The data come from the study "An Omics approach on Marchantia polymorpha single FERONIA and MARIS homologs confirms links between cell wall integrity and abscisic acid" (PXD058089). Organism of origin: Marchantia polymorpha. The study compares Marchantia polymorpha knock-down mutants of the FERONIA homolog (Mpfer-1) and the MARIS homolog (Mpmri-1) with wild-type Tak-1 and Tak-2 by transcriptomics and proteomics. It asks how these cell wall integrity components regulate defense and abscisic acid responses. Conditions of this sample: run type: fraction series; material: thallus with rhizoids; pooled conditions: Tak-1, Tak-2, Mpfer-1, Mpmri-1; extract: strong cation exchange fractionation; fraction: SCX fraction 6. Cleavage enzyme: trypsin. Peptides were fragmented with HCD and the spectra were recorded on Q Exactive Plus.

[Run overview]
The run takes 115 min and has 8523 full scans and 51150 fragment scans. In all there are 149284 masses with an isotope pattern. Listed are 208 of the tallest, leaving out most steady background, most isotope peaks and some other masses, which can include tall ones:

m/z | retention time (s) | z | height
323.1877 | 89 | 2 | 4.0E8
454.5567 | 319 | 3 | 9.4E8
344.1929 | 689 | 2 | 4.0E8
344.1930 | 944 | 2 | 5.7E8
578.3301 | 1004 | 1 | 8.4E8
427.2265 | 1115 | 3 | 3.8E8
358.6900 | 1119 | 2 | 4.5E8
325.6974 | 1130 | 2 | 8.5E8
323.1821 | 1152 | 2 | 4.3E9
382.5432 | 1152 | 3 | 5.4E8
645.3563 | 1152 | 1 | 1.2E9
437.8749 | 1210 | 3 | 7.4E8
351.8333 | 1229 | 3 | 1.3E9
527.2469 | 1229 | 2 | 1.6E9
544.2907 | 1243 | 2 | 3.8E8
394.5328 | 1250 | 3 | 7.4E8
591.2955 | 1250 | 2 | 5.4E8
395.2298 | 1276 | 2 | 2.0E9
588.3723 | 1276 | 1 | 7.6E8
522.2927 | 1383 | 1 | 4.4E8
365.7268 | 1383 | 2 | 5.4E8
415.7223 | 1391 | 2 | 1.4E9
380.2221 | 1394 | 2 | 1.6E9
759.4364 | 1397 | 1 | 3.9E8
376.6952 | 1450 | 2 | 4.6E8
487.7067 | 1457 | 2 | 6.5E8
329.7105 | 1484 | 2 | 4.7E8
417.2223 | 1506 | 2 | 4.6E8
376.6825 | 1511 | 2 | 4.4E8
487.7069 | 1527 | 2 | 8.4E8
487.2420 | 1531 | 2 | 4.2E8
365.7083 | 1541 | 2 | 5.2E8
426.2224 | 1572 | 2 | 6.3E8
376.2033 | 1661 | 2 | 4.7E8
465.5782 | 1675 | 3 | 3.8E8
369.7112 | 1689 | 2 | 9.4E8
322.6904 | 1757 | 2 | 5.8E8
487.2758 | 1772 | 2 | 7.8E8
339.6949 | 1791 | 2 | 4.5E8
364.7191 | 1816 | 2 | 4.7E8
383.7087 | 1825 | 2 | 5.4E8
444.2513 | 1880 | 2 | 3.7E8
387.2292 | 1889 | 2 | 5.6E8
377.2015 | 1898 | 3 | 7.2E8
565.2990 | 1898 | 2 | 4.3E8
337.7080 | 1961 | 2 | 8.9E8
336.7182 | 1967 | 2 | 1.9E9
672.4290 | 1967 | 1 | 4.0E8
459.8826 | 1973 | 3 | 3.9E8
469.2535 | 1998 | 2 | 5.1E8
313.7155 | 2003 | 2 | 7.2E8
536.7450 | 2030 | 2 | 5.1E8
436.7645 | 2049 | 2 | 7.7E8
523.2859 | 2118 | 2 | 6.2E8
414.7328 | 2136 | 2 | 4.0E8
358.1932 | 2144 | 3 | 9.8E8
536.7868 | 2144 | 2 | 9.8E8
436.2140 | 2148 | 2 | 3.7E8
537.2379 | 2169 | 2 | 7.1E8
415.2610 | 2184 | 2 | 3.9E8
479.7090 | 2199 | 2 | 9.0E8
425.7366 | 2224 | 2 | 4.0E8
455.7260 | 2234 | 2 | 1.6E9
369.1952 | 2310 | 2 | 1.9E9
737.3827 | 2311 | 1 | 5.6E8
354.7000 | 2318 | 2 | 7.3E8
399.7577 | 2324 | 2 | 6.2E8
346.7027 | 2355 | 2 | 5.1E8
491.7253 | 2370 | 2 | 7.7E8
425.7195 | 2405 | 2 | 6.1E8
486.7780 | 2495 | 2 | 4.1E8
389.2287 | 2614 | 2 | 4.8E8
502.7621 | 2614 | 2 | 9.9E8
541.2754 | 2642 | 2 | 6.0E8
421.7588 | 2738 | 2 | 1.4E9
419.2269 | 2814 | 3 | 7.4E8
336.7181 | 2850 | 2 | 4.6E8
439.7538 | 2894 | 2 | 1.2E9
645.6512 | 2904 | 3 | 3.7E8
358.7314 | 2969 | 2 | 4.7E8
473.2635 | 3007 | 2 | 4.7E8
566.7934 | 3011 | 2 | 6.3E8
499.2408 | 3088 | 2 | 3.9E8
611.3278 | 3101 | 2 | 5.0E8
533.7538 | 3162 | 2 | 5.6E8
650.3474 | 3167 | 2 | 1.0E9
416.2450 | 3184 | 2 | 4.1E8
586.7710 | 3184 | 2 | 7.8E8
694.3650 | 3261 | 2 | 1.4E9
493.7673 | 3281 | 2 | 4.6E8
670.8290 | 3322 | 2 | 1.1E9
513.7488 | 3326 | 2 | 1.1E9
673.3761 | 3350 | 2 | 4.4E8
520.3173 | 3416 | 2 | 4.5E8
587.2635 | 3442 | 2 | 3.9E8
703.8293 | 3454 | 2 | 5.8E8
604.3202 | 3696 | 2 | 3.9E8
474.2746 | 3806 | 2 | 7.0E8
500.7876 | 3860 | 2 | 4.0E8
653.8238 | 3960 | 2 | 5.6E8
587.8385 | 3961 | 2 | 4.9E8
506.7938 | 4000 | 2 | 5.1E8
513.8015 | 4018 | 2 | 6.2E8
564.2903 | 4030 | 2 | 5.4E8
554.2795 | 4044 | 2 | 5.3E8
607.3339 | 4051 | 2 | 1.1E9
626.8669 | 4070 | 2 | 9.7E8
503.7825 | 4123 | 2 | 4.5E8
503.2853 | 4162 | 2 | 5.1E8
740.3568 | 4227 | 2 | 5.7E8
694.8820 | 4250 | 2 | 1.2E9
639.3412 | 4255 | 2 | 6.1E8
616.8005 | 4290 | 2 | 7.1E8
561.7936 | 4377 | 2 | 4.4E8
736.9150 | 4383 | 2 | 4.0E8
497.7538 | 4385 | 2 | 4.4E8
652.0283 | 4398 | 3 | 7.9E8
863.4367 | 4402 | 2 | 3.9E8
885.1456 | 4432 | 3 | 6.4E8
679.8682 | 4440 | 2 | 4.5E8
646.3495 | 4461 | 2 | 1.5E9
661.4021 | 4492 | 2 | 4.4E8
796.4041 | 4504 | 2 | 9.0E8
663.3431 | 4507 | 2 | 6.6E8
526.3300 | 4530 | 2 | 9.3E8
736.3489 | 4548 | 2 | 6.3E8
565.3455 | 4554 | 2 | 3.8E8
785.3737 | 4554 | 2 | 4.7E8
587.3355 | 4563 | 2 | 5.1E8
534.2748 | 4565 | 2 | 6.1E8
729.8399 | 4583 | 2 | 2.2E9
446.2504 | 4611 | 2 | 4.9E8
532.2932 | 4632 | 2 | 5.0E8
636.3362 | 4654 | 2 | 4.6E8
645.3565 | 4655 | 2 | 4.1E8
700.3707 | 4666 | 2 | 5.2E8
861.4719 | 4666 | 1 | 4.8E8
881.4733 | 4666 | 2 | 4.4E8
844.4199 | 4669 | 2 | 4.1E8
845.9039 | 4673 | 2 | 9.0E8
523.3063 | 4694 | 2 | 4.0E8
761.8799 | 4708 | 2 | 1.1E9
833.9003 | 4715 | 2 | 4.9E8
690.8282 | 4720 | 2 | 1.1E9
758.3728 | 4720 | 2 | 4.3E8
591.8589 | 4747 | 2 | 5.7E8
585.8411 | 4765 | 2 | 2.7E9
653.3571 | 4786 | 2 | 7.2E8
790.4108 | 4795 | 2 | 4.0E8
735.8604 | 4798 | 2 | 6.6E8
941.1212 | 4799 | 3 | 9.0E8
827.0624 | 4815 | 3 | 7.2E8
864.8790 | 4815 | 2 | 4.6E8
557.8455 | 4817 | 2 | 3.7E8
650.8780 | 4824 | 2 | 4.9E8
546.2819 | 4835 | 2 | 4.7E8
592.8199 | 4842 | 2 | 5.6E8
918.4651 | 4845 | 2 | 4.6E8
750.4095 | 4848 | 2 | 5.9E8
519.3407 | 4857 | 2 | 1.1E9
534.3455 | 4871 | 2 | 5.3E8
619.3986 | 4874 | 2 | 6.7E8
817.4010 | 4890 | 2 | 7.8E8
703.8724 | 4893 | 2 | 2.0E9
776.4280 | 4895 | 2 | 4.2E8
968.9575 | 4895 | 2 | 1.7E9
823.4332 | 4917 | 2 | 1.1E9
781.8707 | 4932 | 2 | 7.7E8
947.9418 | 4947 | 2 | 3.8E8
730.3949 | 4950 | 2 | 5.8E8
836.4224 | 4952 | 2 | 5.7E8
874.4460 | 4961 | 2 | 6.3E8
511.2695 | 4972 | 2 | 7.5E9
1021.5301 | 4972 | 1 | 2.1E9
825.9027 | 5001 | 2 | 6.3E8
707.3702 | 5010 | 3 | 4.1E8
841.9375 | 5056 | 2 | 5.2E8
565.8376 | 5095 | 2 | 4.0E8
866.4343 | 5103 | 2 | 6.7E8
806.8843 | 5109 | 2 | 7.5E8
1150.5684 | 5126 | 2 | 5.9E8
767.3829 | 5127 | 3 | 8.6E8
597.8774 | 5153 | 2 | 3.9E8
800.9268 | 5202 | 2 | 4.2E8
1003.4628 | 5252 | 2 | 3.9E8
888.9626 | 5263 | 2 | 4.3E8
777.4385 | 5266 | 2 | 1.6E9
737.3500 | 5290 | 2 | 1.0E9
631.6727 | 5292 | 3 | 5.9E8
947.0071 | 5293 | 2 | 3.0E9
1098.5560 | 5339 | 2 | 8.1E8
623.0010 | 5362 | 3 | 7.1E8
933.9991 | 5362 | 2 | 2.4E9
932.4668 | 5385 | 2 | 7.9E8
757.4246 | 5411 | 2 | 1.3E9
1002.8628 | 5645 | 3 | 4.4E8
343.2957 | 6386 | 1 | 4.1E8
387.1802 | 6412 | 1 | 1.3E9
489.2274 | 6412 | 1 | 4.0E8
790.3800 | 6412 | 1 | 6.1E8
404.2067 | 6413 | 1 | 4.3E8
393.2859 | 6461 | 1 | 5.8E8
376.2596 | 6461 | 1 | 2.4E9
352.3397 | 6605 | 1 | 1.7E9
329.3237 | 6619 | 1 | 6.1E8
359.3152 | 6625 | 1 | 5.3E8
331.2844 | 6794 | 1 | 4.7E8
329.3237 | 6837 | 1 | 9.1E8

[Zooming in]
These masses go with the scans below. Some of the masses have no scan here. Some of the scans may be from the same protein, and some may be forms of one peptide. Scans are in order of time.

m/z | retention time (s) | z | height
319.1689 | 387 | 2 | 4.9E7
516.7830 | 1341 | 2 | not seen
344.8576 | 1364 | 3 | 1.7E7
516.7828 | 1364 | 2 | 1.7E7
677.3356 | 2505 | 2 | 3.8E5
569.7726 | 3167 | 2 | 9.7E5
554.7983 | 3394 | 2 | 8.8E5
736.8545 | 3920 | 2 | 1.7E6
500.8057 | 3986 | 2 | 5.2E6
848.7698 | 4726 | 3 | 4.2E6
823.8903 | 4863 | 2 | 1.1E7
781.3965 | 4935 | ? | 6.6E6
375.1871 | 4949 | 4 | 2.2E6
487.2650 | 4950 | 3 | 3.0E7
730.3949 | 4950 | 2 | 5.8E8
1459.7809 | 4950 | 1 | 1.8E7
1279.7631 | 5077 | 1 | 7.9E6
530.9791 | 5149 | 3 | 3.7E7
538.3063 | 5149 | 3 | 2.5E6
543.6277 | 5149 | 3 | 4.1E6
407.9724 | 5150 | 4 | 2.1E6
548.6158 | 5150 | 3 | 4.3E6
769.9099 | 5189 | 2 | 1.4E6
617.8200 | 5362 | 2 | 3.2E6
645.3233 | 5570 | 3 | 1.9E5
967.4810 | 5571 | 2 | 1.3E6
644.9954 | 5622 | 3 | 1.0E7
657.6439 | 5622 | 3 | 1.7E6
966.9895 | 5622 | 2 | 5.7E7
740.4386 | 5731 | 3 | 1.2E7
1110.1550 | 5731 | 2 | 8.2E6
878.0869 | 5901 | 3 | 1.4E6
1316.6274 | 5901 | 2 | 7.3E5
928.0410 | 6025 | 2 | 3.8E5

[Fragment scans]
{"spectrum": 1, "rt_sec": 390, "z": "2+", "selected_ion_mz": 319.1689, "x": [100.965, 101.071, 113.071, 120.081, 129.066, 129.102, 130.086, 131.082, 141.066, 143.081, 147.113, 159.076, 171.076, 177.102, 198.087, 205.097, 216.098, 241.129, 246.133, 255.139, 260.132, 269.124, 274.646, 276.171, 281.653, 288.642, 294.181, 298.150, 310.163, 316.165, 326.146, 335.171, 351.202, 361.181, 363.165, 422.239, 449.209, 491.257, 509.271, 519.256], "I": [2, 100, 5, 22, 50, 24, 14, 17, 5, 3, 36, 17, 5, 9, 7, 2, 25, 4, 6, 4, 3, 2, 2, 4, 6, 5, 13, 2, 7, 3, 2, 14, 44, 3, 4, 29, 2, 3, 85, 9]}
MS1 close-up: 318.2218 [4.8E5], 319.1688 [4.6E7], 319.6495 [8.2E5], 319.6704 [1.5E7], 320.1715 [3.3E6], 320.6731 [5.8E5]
Candidates, best first: {"GASAGFK": "75%"}
Source protein: Malate dehydrogenase (AXG93_3384s1160, A0A176WH29), if the peptide is right
Peaks accounted for: 147.113 -> y1, 294.181 -> y2, 351.202 -> y3, 422.239 -> y4, 509.271 -> y5, 255.139 -> y5^2+, 129.066 -> b2, 216.098 -> b3, 129.102 -> y1-H2O, 130.086 -> y1-NH3, 276.171 -> y2-H2O, 491.257 -> y5-H2O, 246.133 -> y5-H2O^2+, 281.653 -> y6-H2O^2+, 198.087 -> b3-H2O, 269.124 -> b4-H2O, 326.146 -> b5-H2O, 101.071 -> a2, 310.163 -> p-H2O^2+, 131.082 -> internal AS-CO, 141.066 -> internal AS-H2O, 159.076 -> internal AS, 177.102 -> internal GF-CO, 205.097 -> internal GF, 363.165 -> internal SAGF, 120.081 -> immonium F

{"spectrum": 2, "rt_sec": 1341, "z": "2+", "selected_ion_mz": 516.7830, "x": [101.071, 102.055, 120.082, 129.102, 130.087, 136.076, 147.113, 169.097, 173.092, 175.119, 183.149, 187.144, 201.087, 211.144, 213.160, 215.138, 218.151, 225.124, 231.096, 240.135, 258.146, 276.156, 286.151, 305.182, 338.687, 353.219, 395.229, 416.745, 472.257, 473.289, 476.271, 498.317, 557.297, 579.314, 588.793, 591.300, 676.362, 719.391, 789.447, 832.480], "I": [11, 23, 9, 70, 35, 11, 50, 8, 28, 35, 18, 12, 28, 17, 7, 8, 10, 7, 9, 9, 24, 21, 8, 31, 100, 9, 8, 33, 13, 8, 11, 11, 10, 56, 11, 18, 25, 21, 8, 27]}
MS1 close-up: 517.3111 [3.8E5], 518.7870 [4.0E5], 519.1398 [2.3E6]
Candidates, best first: {"AELKDSIEK": "99%"}
Source protein: Malate dehydrogenase (AXG93_3384s1160, A0A176WH29)
Peaks accounted for: 147.113 -> y1, 276.156 -> y2, 476.271 -> y4, 591.300 -> y5, 719.391 -> y6, 832.480 -> y7, 416.745 -> y7^2+, 201.087 -> b2, 557.297 -> b5, 129.102 -> y1-H2O, 130.087 -> y1-NH3, 258.146 -> y2-H2O, 472.257 -> y8-H2O^2+, 173.092 -> a2, 102.055 -> immonium E

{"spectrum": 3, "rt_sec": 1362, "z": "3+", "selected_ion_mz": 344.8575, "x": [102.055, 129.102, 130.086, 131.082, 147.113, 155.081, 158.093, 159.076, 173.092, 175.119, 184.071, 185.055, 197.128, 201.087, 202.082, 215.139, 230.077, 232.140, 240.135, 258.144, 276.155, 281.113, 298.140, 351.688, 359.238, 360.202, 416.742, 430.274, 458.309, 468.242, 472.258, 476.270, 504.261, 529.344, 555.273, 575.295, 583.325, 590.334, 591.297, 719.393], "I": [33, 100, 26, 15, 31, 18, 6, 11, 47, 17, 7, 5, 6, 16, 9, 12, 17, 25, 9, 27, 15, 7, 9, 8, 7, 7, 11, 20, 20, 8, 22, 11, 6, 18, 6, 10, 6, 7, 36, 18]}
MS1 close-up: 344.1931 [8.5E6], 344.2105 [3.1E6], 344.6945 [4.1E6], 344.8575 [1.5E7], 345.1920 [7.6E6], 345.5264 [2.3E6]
The same neutral mass as scan 2, in a different charge state and at about the same time. Recurring here: that scan's b2, y1, y2, y4, y5, y6 and y7^2+.
Candidates, best first: {"AELKDSIEK": "99%"}
Source protein: Malate dehydrogenase (AXG93_3384s1160, A0A176WH29)
Peaks accounted for: 147.113 -> y1, 276.155 -> y2, 476.270 -> y4, 591.297 -> y5, 719.393 -> y6, 360.202 -> y6^2+, 416.742 -> y7^2+, 201.087 -> b2, 129.102 -> y1-H2O, 130.086 -> y1-NH3, 258.144 -> y2-H2O, 351.688 -> y6-NH3^2+, 472.258 -> y8-H2O^2+, 173.092 -> a2, 102.055 -> immonium E

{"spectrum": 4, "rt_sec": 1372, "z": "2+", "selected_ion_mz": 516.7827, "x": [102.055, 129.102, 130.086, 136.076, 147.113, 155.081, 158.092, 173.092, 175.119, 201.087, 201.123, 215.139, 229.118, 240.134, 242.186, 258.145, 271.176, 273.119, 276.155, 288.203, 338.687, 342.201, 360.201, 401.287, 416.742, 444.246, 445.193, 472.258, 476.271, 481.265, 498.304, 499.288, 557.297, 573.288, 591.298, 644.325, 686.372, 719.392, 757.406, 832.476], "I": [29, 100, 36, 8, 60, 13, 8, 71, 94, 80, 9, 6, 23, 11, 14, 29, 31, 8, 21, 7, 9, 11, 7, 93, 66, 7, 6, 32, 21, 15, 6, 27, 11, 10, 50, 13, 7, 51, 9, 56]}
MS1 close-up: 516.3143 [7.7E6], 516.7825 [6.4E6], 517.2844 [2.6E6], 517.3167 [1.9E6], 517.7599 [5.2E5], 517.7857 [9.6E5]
Same neutral mass as scan 3, at another charge and at about the same time. Recurring here: scan 3's b2, y1, y2, y4, y5, y6, y6^2+ and y7^2+.
Candidates, best first: {"AELKDSIEK": "99%"}
Source protein: Malate dehydrogenase (AXG93_3384s1160, A0A176WH29)
Peaks accounted for: 147.113 -> y1, 276.155 -> y2, 476.271 -> y4, 591.298 -> y5, 719.392 -> y6, 360.201 -> y6^2+, 832.476 -> y7, 416.742 -> y7^2+, 481.265 -> y8^2+, 201.087 -> b2, 557.297 -> b5, 644.325 -> b6, 757.406 -> b7, 129.102 -> y1-H2O, 130.086 -> y1-NH3, 258.145 -> y2-H2O, 573.288 -> y5-H2O, 472.258 -> y8-H2O^2+, 173.092 -> a2, 201.123 -> internal SI, 242.186 -> internal LK, 444.246 -> internal LKDS, 445.193 -> internal DSIE, 102.055 -> immonium E

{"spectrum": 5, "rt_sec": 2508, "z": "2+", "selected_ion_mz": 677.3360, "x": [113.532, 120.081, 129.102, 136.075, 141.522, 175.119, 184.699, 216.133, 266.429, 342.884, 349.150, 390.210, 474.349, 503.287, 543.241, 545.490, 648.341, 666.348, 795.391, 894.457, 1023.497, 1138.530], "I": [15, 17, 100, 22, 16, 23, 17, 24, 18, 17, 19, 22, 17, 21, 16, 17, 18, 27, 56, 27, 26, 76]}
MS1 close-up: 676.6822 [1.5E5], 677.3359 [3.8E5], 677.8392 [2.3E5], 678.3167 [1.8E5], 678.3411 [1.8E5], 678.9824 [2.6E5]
Candidates, best first: {"SKDEVEYLTNR": "99%"}
Source protein: Malate dehydrogenase (AXG93_3384s1160, A0A176WH29)
Peaks accounted for: 175.119 -> y1, 390.210 -> y3, 503.287 -> y4, 666.348 -> y5, 795.391 -> y6, 894.457 -> y7, 1023.497 -> y8, 1138.530 -> y9, 216.133 -> b2, 648.341 -> y5-H2O, 136.075 -> immonium Y

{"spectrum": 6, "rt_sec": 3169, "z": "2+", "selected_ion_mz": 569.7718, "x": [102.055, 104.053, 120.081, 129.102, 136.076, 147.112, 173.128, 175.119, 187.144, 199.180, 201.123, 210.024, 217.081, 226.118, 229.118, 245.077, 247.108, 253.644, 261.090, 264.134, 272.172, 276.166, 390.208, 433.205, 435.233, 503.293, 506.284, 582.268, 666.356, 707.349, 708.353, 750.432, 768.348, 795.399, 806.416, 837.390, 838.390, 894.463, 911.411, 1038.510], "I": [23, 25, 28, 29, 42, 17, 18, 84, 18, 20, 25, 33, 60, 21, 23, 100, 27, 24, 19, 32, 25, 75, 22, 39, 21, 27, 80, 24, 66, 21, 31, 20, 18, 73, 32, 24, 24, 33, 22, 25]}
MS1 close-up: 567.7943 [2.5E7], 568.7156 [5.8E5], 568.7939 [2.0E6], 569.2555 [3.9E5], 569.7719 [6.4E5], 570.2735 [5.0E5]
Relative to scan 5, this peptide measures about 215.13 Da lighter. Shared peaks include scan 5's y1, y3, y4, y5, y6 and y7.
Candidates, best first: {"DEVEYLTNR": "99%"}
Source protein: Malate dehydrogenase (AXG93_3384s1160, A0A176WH29)
Peaks accounted for: 175.119 -> y1, 390.208 -> y3, 503.293 -> y4, 666.356 -> y5, 795.399 -> y6, 894.463 -> y7, 245.077 -> b2, 217.081 -> a2, 102.055 -> immonium E, 136.076 -> immonium Y

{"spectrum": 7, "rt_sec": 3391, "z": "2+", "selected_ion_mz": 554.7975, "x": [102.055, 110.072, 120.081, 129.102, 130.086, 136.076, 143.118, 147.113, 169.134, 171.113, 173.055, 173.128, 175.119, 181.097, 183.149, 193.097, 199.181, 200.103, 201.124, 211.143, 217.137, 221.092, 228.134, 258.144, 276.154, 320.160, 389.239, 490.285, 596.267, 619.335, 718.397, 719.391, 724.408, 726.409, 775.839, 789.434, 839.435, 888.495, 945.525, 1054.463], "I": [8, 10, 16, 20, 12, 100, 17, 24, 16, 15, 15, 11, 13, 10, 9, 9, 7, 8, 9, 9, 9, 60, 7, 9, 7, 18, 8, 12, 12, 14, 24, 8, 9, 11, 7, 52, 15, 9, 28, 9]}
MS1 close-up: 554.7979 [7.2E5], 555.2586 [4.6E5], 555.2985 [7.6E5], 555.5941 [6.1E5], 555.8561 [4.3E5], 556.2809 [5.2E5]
Candidates, best first: {"YGVVGRQSSR": "50%"}
Source protein: GPI inositol-deacylase (Mp_1g15520, A0AAF6AQH4), if the peptide is right
Peaks accounted for: 175.119 -> y1, 789.434 -> y7, 888.495 -> y8, 945.525 -> y9, 221.092 -> b2, 320.160 -> b3, 193.097 -> a2, 136.076 -> immonium Y

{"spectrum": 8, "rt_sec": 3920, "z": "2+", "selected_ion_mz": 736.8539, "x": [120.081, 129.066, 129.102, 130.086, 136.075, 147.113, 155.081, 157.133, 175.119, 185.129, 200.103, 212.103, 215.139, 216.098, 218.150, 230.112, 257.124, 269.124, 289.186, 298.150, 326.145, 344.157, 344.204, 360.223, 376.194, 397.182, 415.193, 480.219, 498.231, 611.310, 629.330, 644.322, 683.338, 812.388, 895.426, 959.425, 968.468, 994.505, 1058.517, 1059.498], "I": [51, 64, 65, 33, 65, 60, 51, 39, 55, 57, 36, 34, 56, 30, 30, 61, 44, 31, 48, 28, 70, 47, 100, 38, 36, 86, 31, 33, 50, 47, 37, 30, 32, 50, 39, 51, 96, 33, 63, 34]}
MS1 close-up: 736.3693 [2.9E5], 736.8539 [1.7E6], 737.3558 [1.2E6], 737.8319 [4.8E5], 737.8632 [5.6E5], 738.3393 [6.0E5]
Candidates, best first: {"AGAGSATLSM(diox)AYAAAK": "75%"}
Source protein: Malate dehydrogenase (AXG93_3384s1160, A0A176WH29), if the peptide is right
Peaks accounted for: 147.113 -> y1, 218.150 -> y2, 289.186 -> y3, 360.223 -> y4, 1058.517 -> y10, 129.066 -> b2, 200.103 -> b3, 257.124 -> b4, 344.157 -> b5, 415.193 -> b6, 629.330 -> b8, 129.102 -> y1-H2O, 130.086 -> y1-NH3, 326.145 -> b5-H2O, 397.182 -> b6-H2O, 498.231 -> b7-H2O, 611.310 -> b8-H2O, 215.139 -> internal TL, 216.098 -> internal AGS, 136.075 -> immonium Y

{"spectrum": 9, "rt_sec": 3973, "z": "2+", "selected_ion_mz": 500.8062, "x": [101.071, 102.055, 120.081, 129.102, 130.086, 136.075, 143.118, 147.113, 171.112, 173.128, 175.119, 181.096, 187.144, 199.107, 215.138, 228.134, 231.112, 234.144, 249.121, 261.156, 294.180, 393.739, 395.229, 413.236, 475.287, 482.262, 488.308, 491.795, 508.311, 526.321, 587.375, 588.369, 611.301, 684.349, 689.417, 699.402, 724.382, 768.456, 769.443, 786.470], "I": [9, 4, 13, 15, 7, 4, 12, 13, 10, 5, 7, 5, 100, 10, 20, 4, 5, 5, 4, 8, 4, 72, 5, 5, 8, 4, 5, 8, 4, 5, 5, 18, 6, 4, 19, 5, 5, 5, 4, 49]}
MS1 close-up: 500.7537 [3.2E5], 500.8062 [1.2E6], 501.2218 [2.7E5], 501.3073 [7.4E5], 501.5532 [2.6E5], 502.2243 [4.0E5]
Candidates, best first: {"TLPTLTLNK": "99%"}
Source protein: Methyltransferase small domain-containing protein (AXG93_167s1300, A0A176WNH0)
Peaks accounted for: 147.113 -> y1, 261.156 -> y2, 475.287 -> y4, 588.369 -> y5, 689.417 -> y6, 786.470 -> y7, 393.739 -> y7^2+, 215.138 -> b2, 413.236 -> b4, 526.321 -> b5, 129.102 -> y1-H2O, 130.086 -> y1-NH3, 768.456 -> y7-H2O, 769.443 -> y7-NH3, 294.180 -> b3-H2O, 395.229 -> b4-H2O, 508.311 -> b5-H2O, 187.144 -> a2, 491.795 -> p-H2O^2+, 171.112 -> internal PT-CO, 181.096 -> internal PT-H2O, 199.107 -> internal PT, 228.134 -> internal LN

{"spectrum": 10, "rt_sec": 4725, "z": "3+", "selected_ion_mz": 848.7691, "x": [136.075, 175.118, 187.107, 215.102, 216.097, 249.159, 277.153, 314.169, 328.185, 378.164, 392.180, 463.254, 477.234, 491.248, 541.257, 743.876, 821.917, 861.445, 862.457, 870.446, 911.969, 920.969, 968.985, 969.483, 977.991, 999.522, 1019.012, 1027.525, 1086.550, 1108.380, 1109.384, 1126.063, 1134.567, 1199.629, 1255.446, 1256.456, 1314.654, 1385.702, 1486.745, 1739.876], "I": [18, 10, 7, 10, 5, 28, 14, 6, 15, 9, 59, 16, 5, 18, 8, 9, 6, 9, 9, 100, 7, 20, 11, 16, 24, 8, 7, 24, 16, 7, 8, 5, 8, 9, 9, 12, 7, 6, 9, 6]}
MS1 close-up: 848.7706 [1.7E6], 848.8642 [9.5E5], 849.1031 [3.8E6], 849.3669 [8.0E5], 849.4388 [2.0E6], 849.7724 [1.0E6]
Candidates, best first: {"LYDVVNTPGVTADISHTDTTAVVR": "99%"}
Source protein: Malate dehydrogenase (AXG93_3384s1160, A0A176WH29)
Peaks accounted for: 175.118 -> y1, 862.457 -> y8, 999.522 -> y9, 1086.550 -> y10, 1199.629 -> y11, 1314.654 -> y12, 1385.702 -> y13, 1486.745 -> y14, 743.876 -> y14^2+, 821.917 -> y16^2+, 1739.876 -> y17, 870.446 -> y17^2+, 920.969 -> y18^2+, 977.991 -> y19^2+, 1027.525 -> y20^2+, 1134.567 -> y22^2+, 277.153 -> b2, 392.180 -> b3, 491.248 -> b4, 861.445 -> y17-H2O^2+, 911.969 -> y18-H2O^2+, 968.985 -> y19-H2O^2+, 969.483 -> y19-NH3^2+, 1019.012 -> y20-NH3^2+, 1126.063 -> y22-NH3^2+, 249.159 -> a2, 463.254 -> a4, 187.107 -> internal DV-CO, 215.102 -> internal DV, 216.097 -> internal NT, 314.169 -> internal DVV, 378.164 -> internal YDV, 477.234 -> internal YDVV, 541.257 -> internal PGVTAD, 136.075 -> immonium Y

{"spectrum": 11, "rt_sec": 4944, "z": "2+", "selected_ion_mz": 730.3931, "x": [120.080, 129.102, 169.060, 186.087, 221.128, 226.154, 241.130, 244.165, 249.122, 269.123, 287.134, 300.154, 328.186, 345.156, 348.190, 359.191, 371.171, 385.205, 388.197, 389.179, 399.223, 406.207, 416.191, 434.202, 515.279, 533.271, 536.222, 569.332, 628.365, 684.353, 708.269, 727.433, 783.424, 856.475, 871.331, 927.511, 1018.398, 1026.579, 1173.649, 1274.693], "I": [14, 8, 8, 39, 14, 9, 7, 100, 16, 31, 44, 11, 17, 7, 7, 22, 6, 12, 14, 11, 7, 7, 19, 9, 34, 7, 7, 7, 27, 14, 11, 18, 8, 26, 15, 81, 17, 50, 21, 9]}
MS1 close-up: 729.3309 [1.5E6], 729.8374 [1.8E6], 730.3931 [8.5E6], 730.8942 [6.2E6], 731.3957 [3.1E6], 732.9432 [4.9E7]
Candidates, best first: {"ANTFVAEVIGVDPK": "99%"}
Source protein: Malate dehydrogenase (AXG93_3384s1160, A0A176WH29)
Peaks accounted for: 244.165 -> y2, 359.191 -> y3, 515.279 -> y5, 628.365 -> y6, 727.433 -> y7, 856.475 -> y8, 927.511 -> y9, 1026.579 -> y10, 1173.649 -> y11, 1274.693 -> y12, 186.087 -> b2, 287.134 -> b3, 434.202 -> b4, 533.271 -> b5, 129.102 -> y1-H2O, 226.154 -> y2-H2O, 169.060 -> b2-NH3, 269.123 -> b3-H2O, 416.191 -> b4-H2O, 406.207 -> a4, 221.128 -> internal TF-CO, 249.122 -> internal TF, 300.154 -> internal VAE, 348.190 -> internal TFV, 385.205 -> internal IGVD, 399.223 -> internal VAEV, 120.080 -> immonium F

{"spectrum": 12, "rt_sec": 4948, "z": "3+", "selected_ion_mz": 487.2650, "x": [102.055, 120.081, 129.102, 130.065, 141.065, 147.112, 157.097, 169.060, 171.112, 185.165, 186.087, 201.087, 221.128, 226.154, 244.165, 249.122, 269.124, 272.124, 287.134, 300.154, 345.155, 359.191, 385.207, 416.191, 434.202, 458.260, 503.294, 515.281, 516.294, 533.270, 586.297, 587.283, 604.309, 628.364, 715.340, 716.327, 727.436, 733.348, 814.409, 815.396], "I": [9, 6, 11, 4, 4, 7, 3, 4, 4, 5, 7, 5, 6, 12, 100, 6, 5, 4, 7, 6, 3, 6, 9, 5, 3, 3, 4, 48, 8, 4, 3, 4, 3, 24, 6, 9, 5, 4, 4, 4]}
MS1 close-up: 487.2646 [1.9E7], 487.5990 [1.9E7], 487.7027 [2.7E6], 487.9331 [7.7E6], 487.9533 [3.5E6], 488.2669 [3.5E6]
The same neutral mass as scan 11, at another charge and at about the same time. Recurring here: scan 11's b3, b4, b5, y2, y3, y5, y6 and y7.
Candidates, best first: {"ANTFVAEVIGVDPK": "99%"}
Source protein: Malate dehydrogenase (AXG93_3384s1160, A0A176WH29)
Peaks accounted for: 147.112 -> y1, 244.165 -> y2, 359.191 -> y3, 458.260 -> y4, 515.281 -> y5, 628.364 -> y6, 727.436 -> y7, 186.087 -> b2, 287.134 -> b3, 434.202 -> b4, 533.270 -> b5, 604.309 -> b6, 733.348 -> b7, 129.102 -> y1-H2O, 226.154 -> y2-H2O, 169.060 -> b2-NH3, 269.124 -> b3-H2O, 416.191 -> b4-H2O, 586.297 -> b6-H2O, 587.283 -> b6-NH3, 715.340 -> b7-H2O, 716.327 -> b7-NH3, 814.409 -> b8-H2O, 815.396 -> b8-NH3, 157.097 -> internal GV, 171.112 -> internal VA, 201.087 -> internal AE, 221.128 -> internal TF-CO, 249.122 -> internal TF, 272.124 -> internal GVD, 300.154 -> internal VAE, 385.207 -> internal IGVD, 102.055 -> immonium E, 120.081 -> immonium F

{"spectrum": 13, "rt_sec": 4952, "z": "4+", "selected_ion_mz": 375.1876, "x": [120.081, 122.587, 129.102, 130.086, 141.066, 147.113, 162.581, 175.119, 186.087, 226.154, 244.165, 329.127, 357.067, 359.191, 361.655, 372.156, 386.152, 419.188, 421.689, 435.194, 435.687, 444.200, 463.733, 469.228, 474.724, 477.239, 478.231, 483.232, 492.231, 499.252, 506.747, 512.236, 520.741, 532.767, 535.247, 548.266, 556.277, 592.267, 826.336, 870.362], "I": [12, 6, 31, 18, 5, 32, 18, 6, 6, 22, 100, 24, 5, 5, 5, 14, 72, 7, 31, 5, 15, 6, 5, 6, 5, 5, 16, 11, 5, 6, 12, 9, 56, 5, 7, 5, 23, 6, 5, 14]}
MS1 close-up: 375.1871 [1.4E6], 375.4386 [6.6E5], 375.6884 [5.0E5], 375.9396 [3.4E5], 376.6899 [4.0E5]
Relative to scan 12, this peptide measures about 37.95 Da heavier. The peaks in common include that scan's b2, y1, y2 and y3.
Candidates, best first: {"ANTFVAEVIGVDPK, carrying a calcium ion in place of two protons (+37.947 Da) at an undetermined site": "90%"}
Source protein: Malate dehydrogenase (AXG93_3384s1160, A0A176WH29)
Peaks accounted for: 147.113 -> y1, 244.165 -> y2, 122.587 -> y2^2+, 359.191 -> y3, 483.232 -> y9^2+, 532.767 -> y10^2+, 186.087 -> b2, 870.362 -> b8, 129.102 -> y1-H2O, 130.086 -> y1-NH3, 226.154 -> y2-H2O, 474.724 -> y9-NH3^2+, 120.081 -> immonium F

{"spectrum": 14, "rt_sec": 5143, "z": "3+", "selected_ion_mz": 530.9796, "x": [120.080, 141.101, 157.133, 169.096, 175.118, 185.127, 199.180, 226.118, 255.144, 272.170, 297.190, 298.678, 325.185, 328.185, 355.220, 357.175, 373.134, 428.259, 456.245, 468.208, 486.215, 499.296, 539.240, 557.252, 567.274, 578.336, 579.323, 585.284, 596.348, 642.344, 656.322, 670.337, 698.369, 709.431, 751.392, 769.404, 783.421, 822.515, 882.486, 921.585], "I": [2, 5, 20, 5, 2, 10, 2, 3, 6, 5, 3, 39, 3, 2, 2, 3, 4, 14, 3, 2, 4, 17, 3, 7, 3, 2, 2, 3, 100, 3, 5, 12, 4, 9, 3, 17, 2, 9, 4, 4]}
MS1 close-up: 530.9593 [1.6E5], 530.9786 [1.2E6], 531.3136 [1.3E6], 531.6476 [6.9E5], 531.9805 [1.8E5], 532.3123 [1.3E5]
Candidates, best first: {"ALEGADIVIIPAGVPR": "50%", "ALEGADLVIIPAGVPR": "50%"}
Source protein: Malate dehydrogenase (AXG93_3384s1160, A0A176WH29)
Peaks accounted for, taking the likeliest candidate: 175.118 -> y1, 272.170 -> y2, 428.259 -> y4, 499.296 -> y5, 596.348 -> y6, 298.678 -> y6^2+, 709.431 -> y7, 355.220 -> y7^2+, 822.515 -> y8, 921.585 -> y9, 185.127 -> b2, 557.252 -> b6, 670.337 -> b7, 769.404 -> b8, 882.486 -> b9, 255.144 -> y2-NH3, 579.323 -> y6-NH3, 539.240 -> b6-H2O, 751.392 -> b8-H2O, 157.133 -> a2, 642.344 -> a7, 141.101 -> internal PA-CO, 169.096 -> internal PA, 226.118 -> internal PAG, 325.185 -> internal PAGV, 328.185 -> internal DIV, 357.175 -> internal GADI, 373.134 -> internal EGAD

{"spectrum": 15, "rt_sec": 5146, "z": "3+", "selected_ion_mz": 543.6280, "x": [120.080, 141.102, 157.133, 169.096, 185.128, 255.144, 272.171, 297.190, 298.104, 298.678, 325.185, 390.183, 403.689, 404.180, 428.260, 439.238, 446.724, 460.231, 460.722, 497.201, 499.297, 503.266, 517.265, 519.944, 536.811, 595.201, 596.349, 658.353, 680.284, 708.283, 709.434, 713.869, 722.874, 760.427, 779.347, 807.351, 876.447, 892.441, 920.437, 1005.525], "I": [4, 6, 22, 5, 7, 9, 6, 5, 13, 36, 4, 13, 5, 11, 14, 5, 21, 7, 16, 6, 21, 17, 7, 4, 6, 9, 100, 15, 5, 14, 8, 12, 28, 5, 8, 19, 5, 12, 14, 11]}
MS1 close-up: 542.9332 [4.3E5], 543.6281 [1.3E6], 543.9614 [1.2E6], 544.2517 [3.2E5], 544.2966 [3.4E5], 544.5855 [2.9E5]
Candidates, best first: {"ALEGADIVIIPAGVPR + a calcium ion in place of two protons (+37.947 Da) (site open)": "45%", "ALEGADLVIIPAGVPR with a calcium ion in place of two protons (+37.947 Da) (unlocalised)": "45%"}
Source protein: Malate dehydrogenase (AXG93_3384s1160, A0A176WH29)
Peaks accounted for, taking the likeliest candidate: 272.171 -> y2, 428.260 -> y4, 499.297 -> y5, 596.349 -> y6, 298.678 -> y6^2+, 709.434 -> y7, 658.353 -> y13^2+, 439.238 -> y13^3+, 722.874 -> y14^2+, 519.944 -> y15^3+, 185.128 -> b2, 595.201 -> b6, 708.283 -> b7, 807.351 -> b8, 920.437 -> b9, 255.144 -> y2-NH3, 713.869 -> y14-H2O^2+, 157.133 -> a2, 892.441 -> a9, 141.102 -> internal PA-CO, 169.096 -> internal PA, 325.185 -> internal PAGV

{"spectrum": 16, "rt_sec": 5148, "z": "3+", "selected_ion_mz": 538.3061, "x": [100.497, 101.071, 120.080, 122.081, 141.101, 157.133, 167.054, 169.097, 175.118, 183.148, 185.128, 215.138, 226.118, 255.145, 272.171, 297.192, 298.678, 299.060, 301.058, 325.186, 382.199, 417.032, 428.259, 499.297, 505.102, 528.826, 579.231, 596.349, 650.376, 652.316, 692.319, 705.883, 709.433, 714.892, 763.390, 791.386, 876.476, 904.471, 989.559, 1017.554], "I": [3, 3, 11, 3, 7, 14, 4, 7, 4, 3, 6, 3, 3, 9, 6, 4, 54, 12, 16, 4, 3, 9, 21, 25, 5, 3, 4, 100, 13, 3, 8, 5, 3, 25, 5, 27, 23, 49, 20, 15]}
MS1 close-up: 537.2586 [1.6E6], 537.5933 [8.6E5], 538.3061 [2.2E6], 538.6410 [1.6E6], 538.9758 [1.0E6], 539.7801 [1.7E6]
Candidates, best first: {"ALEGADIVIIPAGVPR plus a sodium ion in place of a proton (+21.982 Da), site not determined": "45%", "ALEGADLVIIPAGVPR plus a sodium ion in place of a proton (+21.982 Da), site not determined": "45%"}
Source protein: Malate dehydrogenase (AXG93_3384s1160, A0A176WH29)
Peaks accounted for, taking the likeliest candidate: 175.118 -> y1, 272.171 -> y2, 428.259 -> y4, 499.297 -> y5, 596.349 -> y6, 298.678 -> y6^2+, 709.433 -> y7, 650.376 -> y13^2+, 714.892 -> y14^2+, 185.128 -> b2, 579.231 -> b6, 692.319 -> b7, 791.386 -> b8, 904.471 -> b9, 1017.554 -> b10, 255.145 -> y2-NH3, 705.883 -> y14-H2O^2+, 157.133 -> a2, 763.390 -> a8, 876.476 -> a9, 989.559 -> a10, 141.101 -> internal PA-CO, 169.097 -> internal PA, 226.118 -> internal PAG, 325.186 -> internal PAGV

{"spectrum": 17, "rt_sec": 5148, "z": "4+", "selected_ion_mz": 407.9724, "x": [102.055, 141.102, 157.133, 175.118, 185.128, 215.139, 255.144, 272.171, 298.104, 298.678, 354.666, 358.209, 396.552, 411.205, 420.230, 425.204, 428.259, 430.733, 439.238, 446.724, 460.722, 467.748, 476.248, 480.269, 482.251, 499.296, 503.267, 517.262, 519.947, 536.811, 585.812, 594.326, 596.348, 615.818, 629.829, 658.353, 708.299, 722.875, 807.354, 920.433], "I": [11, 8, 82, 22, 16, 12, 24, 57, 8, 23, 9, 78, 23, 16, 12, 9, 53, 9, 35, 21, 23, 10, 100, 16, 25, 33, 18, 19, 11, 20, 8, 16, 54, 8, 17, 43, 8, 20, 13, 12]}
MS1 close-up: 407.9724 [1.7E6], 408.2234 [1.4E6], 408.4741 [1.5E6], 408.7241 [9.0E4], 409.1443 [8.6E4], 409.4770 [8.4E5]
Candidates, best first: unidentified

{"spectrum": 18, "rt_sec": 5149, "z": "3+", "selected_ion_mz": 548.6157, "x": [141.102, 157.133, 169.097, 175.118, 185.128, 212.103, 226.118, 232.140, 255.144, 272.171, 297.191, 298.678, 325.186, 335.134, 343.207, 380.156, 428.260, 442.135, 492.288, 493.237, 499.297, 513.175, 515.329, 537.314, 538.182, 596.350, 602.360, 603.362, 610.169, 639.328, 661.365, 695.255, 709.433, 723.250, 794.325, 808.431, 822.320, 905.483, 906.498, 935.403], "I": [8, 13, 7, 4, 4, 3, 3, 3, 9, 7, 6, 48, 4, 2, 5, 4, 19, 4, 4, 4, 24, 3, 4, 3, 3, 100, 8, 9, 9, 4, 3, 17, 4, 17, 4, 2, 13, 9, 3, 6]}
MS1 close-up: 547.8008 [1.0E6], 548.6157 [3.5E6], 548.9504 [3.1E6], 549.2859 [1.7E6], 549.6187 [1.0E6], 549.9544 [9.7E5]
Candidates, best first: {"ALEGADIVIIPAGVPR, carrying an iron(III) ion in place of three protons (+52.911 Da) at an undetermined site": "45%", "ALEGADLVIIPAGVPR + an iron(III) ion in place of three protons (+52.911 Da) (site open)": "45%"}
Source protein: Malate dehydrogenase (AXG93_3384s1160, A0A176WH29)
Peaks accounted for, taking the likeliest candidate: 175.118 -> y1, 272.171 -> y2, 428.260 -> y4, 499.297 -> y5, 596.350 -> y6, 298.678 -> y6^2+, 709.433 -> y7, 185.128 -> b2, 610.169 -> b6, 723.250 -> b7, 822.320 -> b8, 935.403 -> b9, 255.144 -> y2-NH3, 602.360 -> y12-NH3^2+, 157.133 -> a2, 695.255 -> a7, 794.325 -> a8, 141.102 -> internal PA-CO, 169.097 -> internal PA, 226.118 -> internal PAG, 325.186 -> internal PAGV

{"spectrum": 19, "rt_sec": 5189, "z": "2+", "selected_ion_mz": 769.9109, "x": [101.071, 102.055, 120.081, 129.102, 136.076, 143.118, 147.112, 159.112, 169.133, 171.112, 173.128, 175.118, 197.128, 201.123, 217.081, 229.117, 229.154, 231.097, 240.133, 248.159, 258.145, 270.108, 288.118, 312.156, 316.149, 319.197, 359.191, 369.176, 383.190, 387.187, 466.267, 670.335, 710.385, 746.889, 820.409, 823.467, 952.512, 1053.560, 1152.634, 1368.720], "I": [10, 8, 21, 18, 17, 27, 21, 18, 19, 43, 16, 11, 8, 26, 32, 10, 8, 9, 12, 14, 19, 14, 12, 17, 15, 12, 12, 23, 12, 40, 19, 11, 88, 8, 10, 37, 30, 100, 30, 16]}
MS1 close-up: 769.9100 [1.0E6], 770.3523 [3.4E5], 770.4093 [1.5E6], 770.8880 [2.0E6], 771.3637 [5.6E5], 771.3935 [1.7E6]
Candidates, best first: {"VASEVTELPFFATK": "99%"}
Source protein: Malate dehydrogenase (AXG93_3384s1160, A0A176WH29)
Peaks accounted for: 147.112 -> y1, 248.159 -> y2, 319.197 -> y3, 466.267 -> y4, 710.385 -> y6, 823.467 -> y7, 952.512 -> y8, 1053.560 -> y9, 1152.634 -> y10, 171.112 -> b2, 258.145 -> b3, 387.187 -> b4, 129.102 -> y1-H2O, 240.133 -> b3-H2O, 369.176 -> b4-H2O, 143.118 -> a2, 359.191 -> a4, 173.128 -> internal VT-CO, 201.123 -> internal VT, 217.081 -> internal SE, 229.117 -> internal EV, 231.097 -> internal TE, 270.108 -> internal ASE-H2O, 288.118 -> internal ASE, 316.149 -> internal SEV, 102.055 -> immonium E, 120.081 -> immonium F

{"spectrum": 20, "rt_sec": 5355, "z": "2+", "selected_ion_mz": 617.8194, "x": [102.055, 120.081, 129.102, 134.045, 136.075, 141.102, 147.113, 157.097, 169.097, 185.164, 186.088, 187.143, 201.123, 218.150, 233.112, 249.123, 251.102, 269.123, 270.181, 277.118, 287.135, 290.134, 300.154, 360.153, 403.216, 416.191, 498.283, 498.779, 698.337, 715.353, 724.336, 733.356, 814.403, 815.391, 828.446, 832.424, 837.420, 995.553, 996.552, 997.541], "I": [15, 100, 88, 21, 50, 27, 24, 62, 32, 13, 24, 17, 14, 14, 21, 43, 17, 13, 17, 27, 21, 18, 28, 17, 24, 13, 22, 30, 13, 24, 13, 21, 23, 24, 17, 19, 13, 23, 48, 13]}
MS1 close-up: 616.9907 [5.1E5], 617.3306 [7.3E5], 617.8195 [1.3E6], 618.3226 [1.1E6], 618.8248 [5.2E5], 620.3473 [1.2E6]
Compared with scan 11, this peptide measures about 225.15 Da lighter. Recurring here: that scan's b2 and b3. Moved by the same mass: that scan's y3 to 134.045 (y1 here), y5 to 290.134 (y3 here), y6 to 403.216 (y4 here).
Candidates, best first: {"ANTFVAEVIGVD": "99%"}
Source protein: Malate dehydrogenase (AXG93_3384s1160, A0A176WH29)
Peaks accounted for: 134.045 -> y1, 233.112 -> y2, 290.134 -> y3, 403.216 -> y4, 186.088 -> b2, 287.135 -> b3, 733.356 -> b7, 832.424 -> b8, 269.123 -> b3-H2O, 416.191 -> b4-H2O, 715.353 -> b7-H2O, 814.403 -> b8-H2O, 815.391 -> b8-NH3, 270.181 -> internal VIG, 300.154 -> internal VAE, 102.055 -> immonium E, 120.081 -> immonium F

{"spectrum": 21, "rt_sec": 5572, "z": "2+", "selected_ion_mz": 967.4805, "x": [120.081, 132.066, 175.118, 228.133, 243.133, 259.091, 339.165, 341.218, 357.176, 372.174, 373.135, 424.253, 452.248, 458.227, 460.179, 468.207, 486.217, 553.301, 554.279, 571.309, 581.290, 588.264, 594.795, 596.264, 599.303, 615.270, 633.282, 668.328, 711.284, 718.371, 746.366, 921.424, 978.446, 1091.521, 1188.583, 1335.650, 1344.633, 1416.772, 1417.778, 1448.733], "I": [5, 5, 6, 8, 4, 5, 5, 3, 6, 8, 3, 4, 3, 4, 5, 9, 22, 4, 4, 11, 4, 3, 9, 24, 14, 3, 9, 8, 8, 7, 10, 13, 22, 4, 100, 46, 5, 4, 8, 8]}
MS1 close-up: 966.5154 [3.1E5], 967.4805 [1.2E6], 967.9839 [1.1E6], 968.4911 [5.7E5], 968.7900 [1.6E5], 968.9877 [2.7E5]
Candidates, best first: {"GGIEEIFPLGPLN(deam)EYER": "99%"}
Source protein: Malate dehydrogenase (AXG93_3384s1160, A0A176WH29)
Peaks accounted for: 175.118 -> y1, 596.264 -> y4, 711.284 -> y5, 921.424 -> y7, 978.446 -> y8, 1091.521 -> y9, 1188.583 -> y10, 594.795 -> y10^2+, 1335.650 -> y11, 668.328 -> y11^2+, 1448.733 -> y12, 228.133 -> b3, 357.176 -> b4, 486.217 -> b5, 599.303 -> b6, 746.366 -> b7, 339.165 -> b4-H2O, 468.207 -> b5-H2O, 581.290 -> b6-H2O, 571.309 -> a6, 718.371 -> a7, 243.133 -> internal IE, 259.091 -> internal EE, 372.174 -> internal IEE, 120.081 -> immonium F

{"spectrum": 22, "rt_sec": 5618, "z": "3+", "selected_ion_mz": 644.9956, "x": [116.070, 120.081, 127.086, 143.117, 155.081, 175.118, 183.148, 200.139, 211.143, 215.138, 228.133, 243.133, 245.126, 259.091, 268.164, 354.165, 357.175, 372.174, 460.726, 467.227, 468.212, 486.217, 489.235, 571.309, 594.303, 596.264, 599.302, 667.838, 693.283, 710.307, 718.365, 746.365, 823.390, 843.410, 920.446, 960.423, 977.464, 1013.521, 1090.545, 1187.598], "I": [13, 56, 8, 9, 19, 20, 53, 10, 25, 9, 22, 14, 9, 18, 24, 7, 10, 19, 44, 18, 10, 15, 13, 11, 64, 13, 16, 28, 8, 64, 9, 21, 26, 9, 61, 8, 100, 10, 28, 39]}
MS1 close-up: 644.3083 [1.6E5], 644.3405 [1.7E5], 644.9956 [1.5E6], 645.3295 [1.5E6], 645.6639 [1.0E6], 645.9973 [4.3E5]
Against scan 21, this peptide measures about 0.98 Da lighter. Recurring here: scan 21's b3, b4, b5, b6, b7, y1 and y4. Moved by the same mass: that scan's y5 to 710.307, y7 to 920.446, y8 to 977.464, y9 to 1090.545, y10 to 1187.598.
Candidates, best first: {"GGIEEIFPLGPLNEYER": "99%"}
Source protein: Malate dehydrogenase (AXG93_3384s1160, A0A176WH29)
Peaks accounted for: 175.118 -> y1, 467.227 -> y3, 596.264 -> y4, 710.307 -> y5, 823.390 -> y6, 920.446 -> y7, 460.726 -> y7^2+, 977.464 -> y8, 489.235 -> y8^2+, 1090.545 -> y9, 1187.598 -> y10, 594.303 -> y10^2+, 667.838 -> y11^2+, 228.133 -> b3, 357.175 -> b4, 486.217 -> b5, 599.302 -> b6, 746.365 -> b7, 1013.521 -> b10, 693.283 -> y5-NH3, 468.212 -> b5-H2O, 200.139 -> a3, 571.309 -> a6, 127.086 -> internal GP-CO, 155.081 -> internal GP, 183.148 -> internal PL-CO, 211.143 -> internal PL, 215.138 -> internal IE-CO, 243.133 -> internal IE, 245.126 -> internal FP, 259.091 -> internal EE, 268.164 -> internal PLG, 354.165 -> internal IEE-H2O, 372.174 -> internal IEE, 120.081 -> immonium F

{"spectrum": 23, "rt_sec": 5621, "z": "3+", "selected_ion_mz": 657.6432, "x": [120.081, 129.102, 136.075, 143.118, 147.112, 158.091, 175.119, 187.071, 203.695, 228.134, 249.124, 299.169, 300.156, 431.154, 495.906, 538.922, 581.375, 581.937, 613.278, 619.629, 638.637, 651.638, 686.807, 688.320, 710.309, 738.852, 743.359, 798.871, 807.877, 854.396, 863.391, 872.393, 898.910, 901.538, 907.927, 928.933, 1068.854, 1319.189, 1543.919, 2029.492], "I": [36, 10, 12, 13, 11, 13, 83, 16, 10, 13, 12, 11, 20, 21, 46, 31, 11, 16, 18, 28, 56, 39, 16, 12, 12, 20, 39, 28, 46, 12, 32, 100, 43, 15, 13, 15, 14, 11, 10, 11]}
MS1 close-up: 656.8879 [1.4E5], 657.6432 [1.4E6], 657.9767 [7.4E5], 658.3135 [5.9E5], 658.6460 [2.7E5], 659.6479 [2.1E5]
Candidates, best first: {"GGIEEIFPLGPLNEYER + a calcium ion in place of two protons (+37.947 Da) (site open)": "40%"}
Source protein: Malate dehydrogenase (AXG93_3384s1160, A0A176WH29), if the peptide is right
Peaks accounted for: 175.119 -> y1, 613.278 -> y10^2+, 686.807 -> y11^2+, 743.359 -> y12^2+, 807.877 -> y13^2+, 872.393 -> y14^2+, 581.937 -> y14^3+, 928.933 -> y15^2+, 619.629 -> y15^3+, 638.637 -> y16^3+, 228.134 -> b3, 158.091 -> y1-NH3, 798.871 -> y13-H2O^2+, 863.391 -> y14-H2O^2+, 651.638 -> p-H2O^3+, 300.156 -> internal GIE, 120.081 -> immonium F, 136.075 -> immonium Y

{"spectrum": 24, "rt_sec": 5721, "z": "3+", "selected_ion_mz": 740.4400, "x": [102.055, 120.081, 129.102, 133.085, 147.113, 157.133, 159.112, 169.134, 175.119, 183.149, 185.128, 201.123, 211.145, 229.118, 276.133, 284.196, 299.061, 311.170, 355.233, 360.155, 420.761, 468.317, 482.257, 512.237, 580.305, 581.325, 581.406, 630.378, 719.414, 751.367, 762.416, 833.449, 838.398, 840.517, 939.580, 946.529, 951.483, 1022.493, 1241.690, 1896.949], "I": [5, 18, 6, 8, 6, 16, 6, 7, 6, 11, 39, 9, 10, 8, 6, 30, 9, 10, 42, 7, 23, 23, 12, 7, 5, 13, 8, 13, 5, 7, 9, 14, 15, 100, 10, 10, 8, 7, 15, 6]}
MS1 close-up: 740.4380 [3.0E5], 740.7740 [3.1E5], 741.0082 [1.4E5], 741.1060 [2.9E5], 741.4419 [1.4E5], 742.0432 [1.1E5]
Candidates, best first: {"AIVAIISNPVNSTVPIAAEVLK": "99%"}
Source protein: Malate dehydrogenase (AXG93_3384s1160, A0A176WH29)
Peaks accounted for: 147.113 -> y1, 630.378 -> y6, 840.517 -> y8, 420.761 -> y8^2+, 939.580 -> y9, 1241.690 -> y12, 719.414 -> y14^2+, 185.128 -> b2, 284.196 -> b3, 355.233 -> b4, 468.317 -> b5, 581.406 -> b6, 129.102 -> y1-H2O, 157.133 -> a2, 183.149 -> internal PI-CO, 201.123 -> internal IS, 211.145 -> internal PI, 229.118 -> internal EV, 311.170 -> internal NPV, 482.257 -> internal PIAAE, 581.325 -> internal PIAAEV, 102.055 -> immonium E

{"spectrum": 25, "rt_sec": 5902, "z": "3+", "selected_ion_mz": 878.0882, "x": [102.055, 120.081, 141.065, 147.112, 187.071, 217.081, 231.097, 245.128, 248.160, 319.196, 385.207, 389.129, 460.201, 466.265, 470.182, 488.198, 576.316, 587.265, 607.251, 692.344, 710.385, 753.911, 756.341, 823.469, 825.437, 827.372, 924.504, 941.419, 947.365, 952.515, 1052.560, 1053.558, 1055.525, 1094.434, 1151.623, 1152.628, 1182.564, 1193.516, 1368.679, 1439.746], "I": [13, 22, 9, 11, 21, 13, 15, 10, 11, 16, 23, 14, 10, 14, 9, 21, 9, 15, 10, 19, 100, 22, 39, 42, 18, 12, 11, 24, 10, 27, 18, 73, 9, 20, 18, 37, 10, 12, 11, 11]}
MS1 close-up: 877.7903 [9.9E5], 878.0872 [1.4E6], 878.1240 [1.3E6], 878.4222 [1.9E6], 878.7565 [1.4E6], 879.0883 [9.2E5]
Relative to scan 19, the neutral mass is about 1093.44 Da heavier. The peaks in common include that scan's y2, y3, y4, y6, y7, y8, y9 and y10.
Candidates, best first: {"GESDVVEC(cam)AFVASEVTELPFFATK": "99%"}
Source protein: Malate dehydrogenase (AXG93_3384s1160, A0A176WH29)
Peaks accounted for: 147.112 -> y1, 248.160 -> y2, 319.196 -> y3, 466.265 -> y4, 710.385 -> y6, 823.469 -> y7, 952.515 -> y8, 1053.558 -> y9, 1152.628 -> y10, 1439.746 -> y13, 187.071 -> b2, 389.129 -> b4, 488.198 -> b5, 587.265 -> b6, 1094.434 -> b10, 1193.516 -> b11, 470.182 -> b5-H2O, 460.201 -> a5, 217.081 -> internal ES, 231.097 -> internal TE, 245.128 -> internal PF, 102.055 -> immonium E, 120.081 -> immonium F
Likely also present: VGLDPETIVQVIGQGAINAPM(ox)FAM(ox)K (3+, m/z 877.79): 385.207 -> b4, 756.341 -> y6, 825.437 -> b8, 827.372 -> y7, 924.504 -> b9, 941.419 -> y8, 1052.560 -> b10, 1151.623 -> b11, 1182.564 -> y11

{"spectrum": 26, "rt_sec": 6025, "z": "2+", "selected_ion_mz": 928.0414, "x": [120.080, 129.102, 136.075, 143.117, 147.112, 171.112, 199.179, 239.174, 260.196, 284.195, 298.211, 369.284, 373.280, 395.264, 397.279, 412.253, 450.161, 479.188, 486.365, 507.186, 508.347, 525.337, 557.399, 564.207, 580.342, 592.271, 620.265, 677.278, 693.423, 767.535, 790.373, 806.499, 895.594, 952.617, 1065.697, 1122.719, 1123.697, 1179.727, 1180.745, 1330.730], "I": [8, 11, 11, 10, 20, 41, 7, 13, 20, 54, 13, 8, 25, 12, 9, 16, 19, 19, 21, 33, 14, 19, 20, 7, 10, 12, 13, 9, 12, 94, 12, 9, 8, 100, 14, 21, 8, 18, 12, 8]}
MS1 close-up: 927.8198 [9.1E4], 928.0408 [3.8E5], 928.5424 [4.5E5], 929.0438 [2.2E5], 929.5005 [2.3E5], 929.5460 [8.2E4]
Candidates, best first: {"VALLGAC(triox)GGIGQPLALLLK": "90%"}
Source protein: Malate dehydrogenase (AXG93_3384s1160, A0A176WH29)
Peaks accounted for: 147.112 -> y1, 260.196 -> y2, 373.280 -> y3, 486.365 -> y4, 557.399 -> y5, 767.535 -> y7, 895.594 -> y8, 952.617 -> y9, 1065.697 -> y10, 1122.719 -> y11, 1330.730 -> y13, 171.112 -> b2, 284.195 -> b3, 397.279 -> b4, 525.337 -> b6, 790.373 -> b9, 129.102 -> y1-H2O, 143.117 -> a2, 369.284 -> a4, 298.211 -> internal ALL, 395.264 -> internal PLAL, 508.347 -> internal PLALL

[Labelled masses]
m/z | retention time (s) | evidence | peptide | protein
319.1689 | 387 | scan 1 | GASAGFK (uncertain) | Malate dehydrogenase (A0A176WH29), if the peptide is right
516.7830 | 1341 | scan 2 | AELKDSIEK | Malate dehydrogenase (A0A176WH29)
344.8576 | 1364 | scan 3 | AELKDSIEK | Malate dehydrogenase (A0A176WH29)
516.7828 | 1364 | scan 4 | AELKDSIEK | Malate dehydrogenase (A0A176WH29)
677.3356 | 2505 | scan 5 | SKDEVEYLTNR | Malate dehydrogenase (A0A176WH29)
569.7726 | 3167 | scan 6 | DEVEYLTNR | Malate dehydrogenase (A0A176WH29)
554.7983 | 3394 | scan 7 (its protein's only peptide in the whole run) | YGVVGRQSSR (uncertain) | GPI inositol-deacylase (A0AAF6AQH4), if the peptide is right (rests on one peptide)
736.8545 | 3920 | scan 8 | AGAGSATLSM(diox)AYAAAK (uncertain) | Malate dehydrogenase (A0A176WH29), if the peptide is right
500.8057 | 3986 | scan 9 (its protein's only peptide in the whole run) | TLPTLTLNK | Methyltransferase small domain-containing protein (A0A176WNH0) (rests on one peptide)
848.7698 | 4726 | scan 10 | LYDVVNTPGVTADISHTDTTAVVR | Malate dehydrogenase (A0A176WH29)
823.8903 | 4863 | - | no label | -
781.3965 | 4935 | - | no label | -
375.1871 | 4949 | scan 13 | ANTFVAEVIGVDPK + a calcium ion in place of two protons (+37.947 Da) (site open) | Malate dehydrogenase (A0A176WH29)
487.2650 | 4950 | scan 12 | ANTFVAEVIGVDPK | Malate dehydrogenase (A0A176WH29)
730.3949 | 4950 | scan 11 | ANTFVAEVIGVDPK | Malate dehydrogenase (A0A176WH29)
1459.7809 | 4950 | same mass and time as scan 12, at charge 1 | ANTFVAEVIGVDPK | Malate dehydrogenase (A0A176WH29)
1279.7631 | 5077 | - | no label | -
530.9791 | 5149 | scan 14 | ALEGADIVIIPAGVPR (I or L uncertain) | Malate dehydrogenase (A0A176WH29)
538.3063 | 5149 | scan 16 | ALEGADIVIIPAGVPR + a sodium ion in place of a proton (+21.982 Da) (site open) (I or L uncertain) | Malate dehydrogenase (A0A176WH29)
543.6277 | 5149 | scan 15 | ALEGADIVIIPAGVPR, carrying a calcium ion in place of two protons (+37.947 Da) at an undetermined site (I or L uncertain) | Malate dehydrogenase (A0A176WH29)
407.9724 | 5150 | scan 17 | no label | -
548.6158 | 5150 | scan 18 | ALEGADIVIIPAGVPR and an iron(III) ion in place of three protons (+52.911 Da), position not fixed by the fragments (I or L uncertain) | Malate dehydrogenase (A0A176WH29)
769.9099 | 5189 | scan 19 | VASEVTELPFFATK | Malate dehydrogenase (A0A176WH29)
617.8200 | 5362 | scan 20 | ANTFVAEVIGVD | Malate dehydrogenase (A0A176WH29)
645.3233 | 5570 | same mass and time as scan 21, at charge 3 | GGIEEIFPLGPLN(deam)EYER | Malate dehydrogenase (A0A176WH29)
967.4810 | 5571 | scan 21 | GGIEEIFPLGPLN(deam)EYER | Malate dehydrogenase (A0A176WH29)
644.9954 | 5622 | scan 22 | GGIEEIFPLGPLNEYER | Malate dehydrogenase (A0A176WH29)
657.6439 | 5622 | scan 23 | GGIEEIFPLGPLNEYER and a calcium ion in place of two protons (+37.947 Da), position not fixed by the fragments (only a guess) | Malate dehydrogenase (A0A176WH29), if the peptide is right
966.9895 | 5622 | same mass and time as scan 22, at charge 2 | GGIEEIFPLGPLNEYER | Malate dehydrogenase (A0A176WH29)
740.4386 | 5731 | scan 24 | AIVAIISNPVNSTVPIAAEVLK | Malate dehydrogenase (A0A176WH29)
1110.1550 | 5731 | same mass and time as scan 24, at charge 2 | AIVAIISNPVNSTVPIAAEVLK | Malate dehydrogenase (A0A176WH29)
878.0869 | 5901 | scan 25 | GESDVVEC(cam)AFVASEVTELPFFATK | Malate dehydrogenase (A0A176WH29)
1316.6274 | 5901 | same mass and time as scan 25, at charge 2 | GESDVVEC(cam)AFVASEVTELPFFATK | Malate dehydrogenase (A0A176WH29)
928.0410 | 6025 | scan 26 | VALLGAC(triox)GGIGQPLALLLK | Malate dehydrogenase (A0A176WH29)

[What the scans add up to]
- Scans 2, 3, 4, 5, 6, 10, 11, 12, 13, 14, 15, 16, 18, 19, 20, 21, 22, 24, 25 and 26: 12 peptides of Malate dehydrogenase (AXG93_3384s1160, A0A176WH29). These scans cover residues 41-59, 69-92, 103-118, 149-170, 191-204, 233-243, 282-305, 311-327 and 335-343 of its 353 residues. Scans 1, 8 and 23 may belong here too.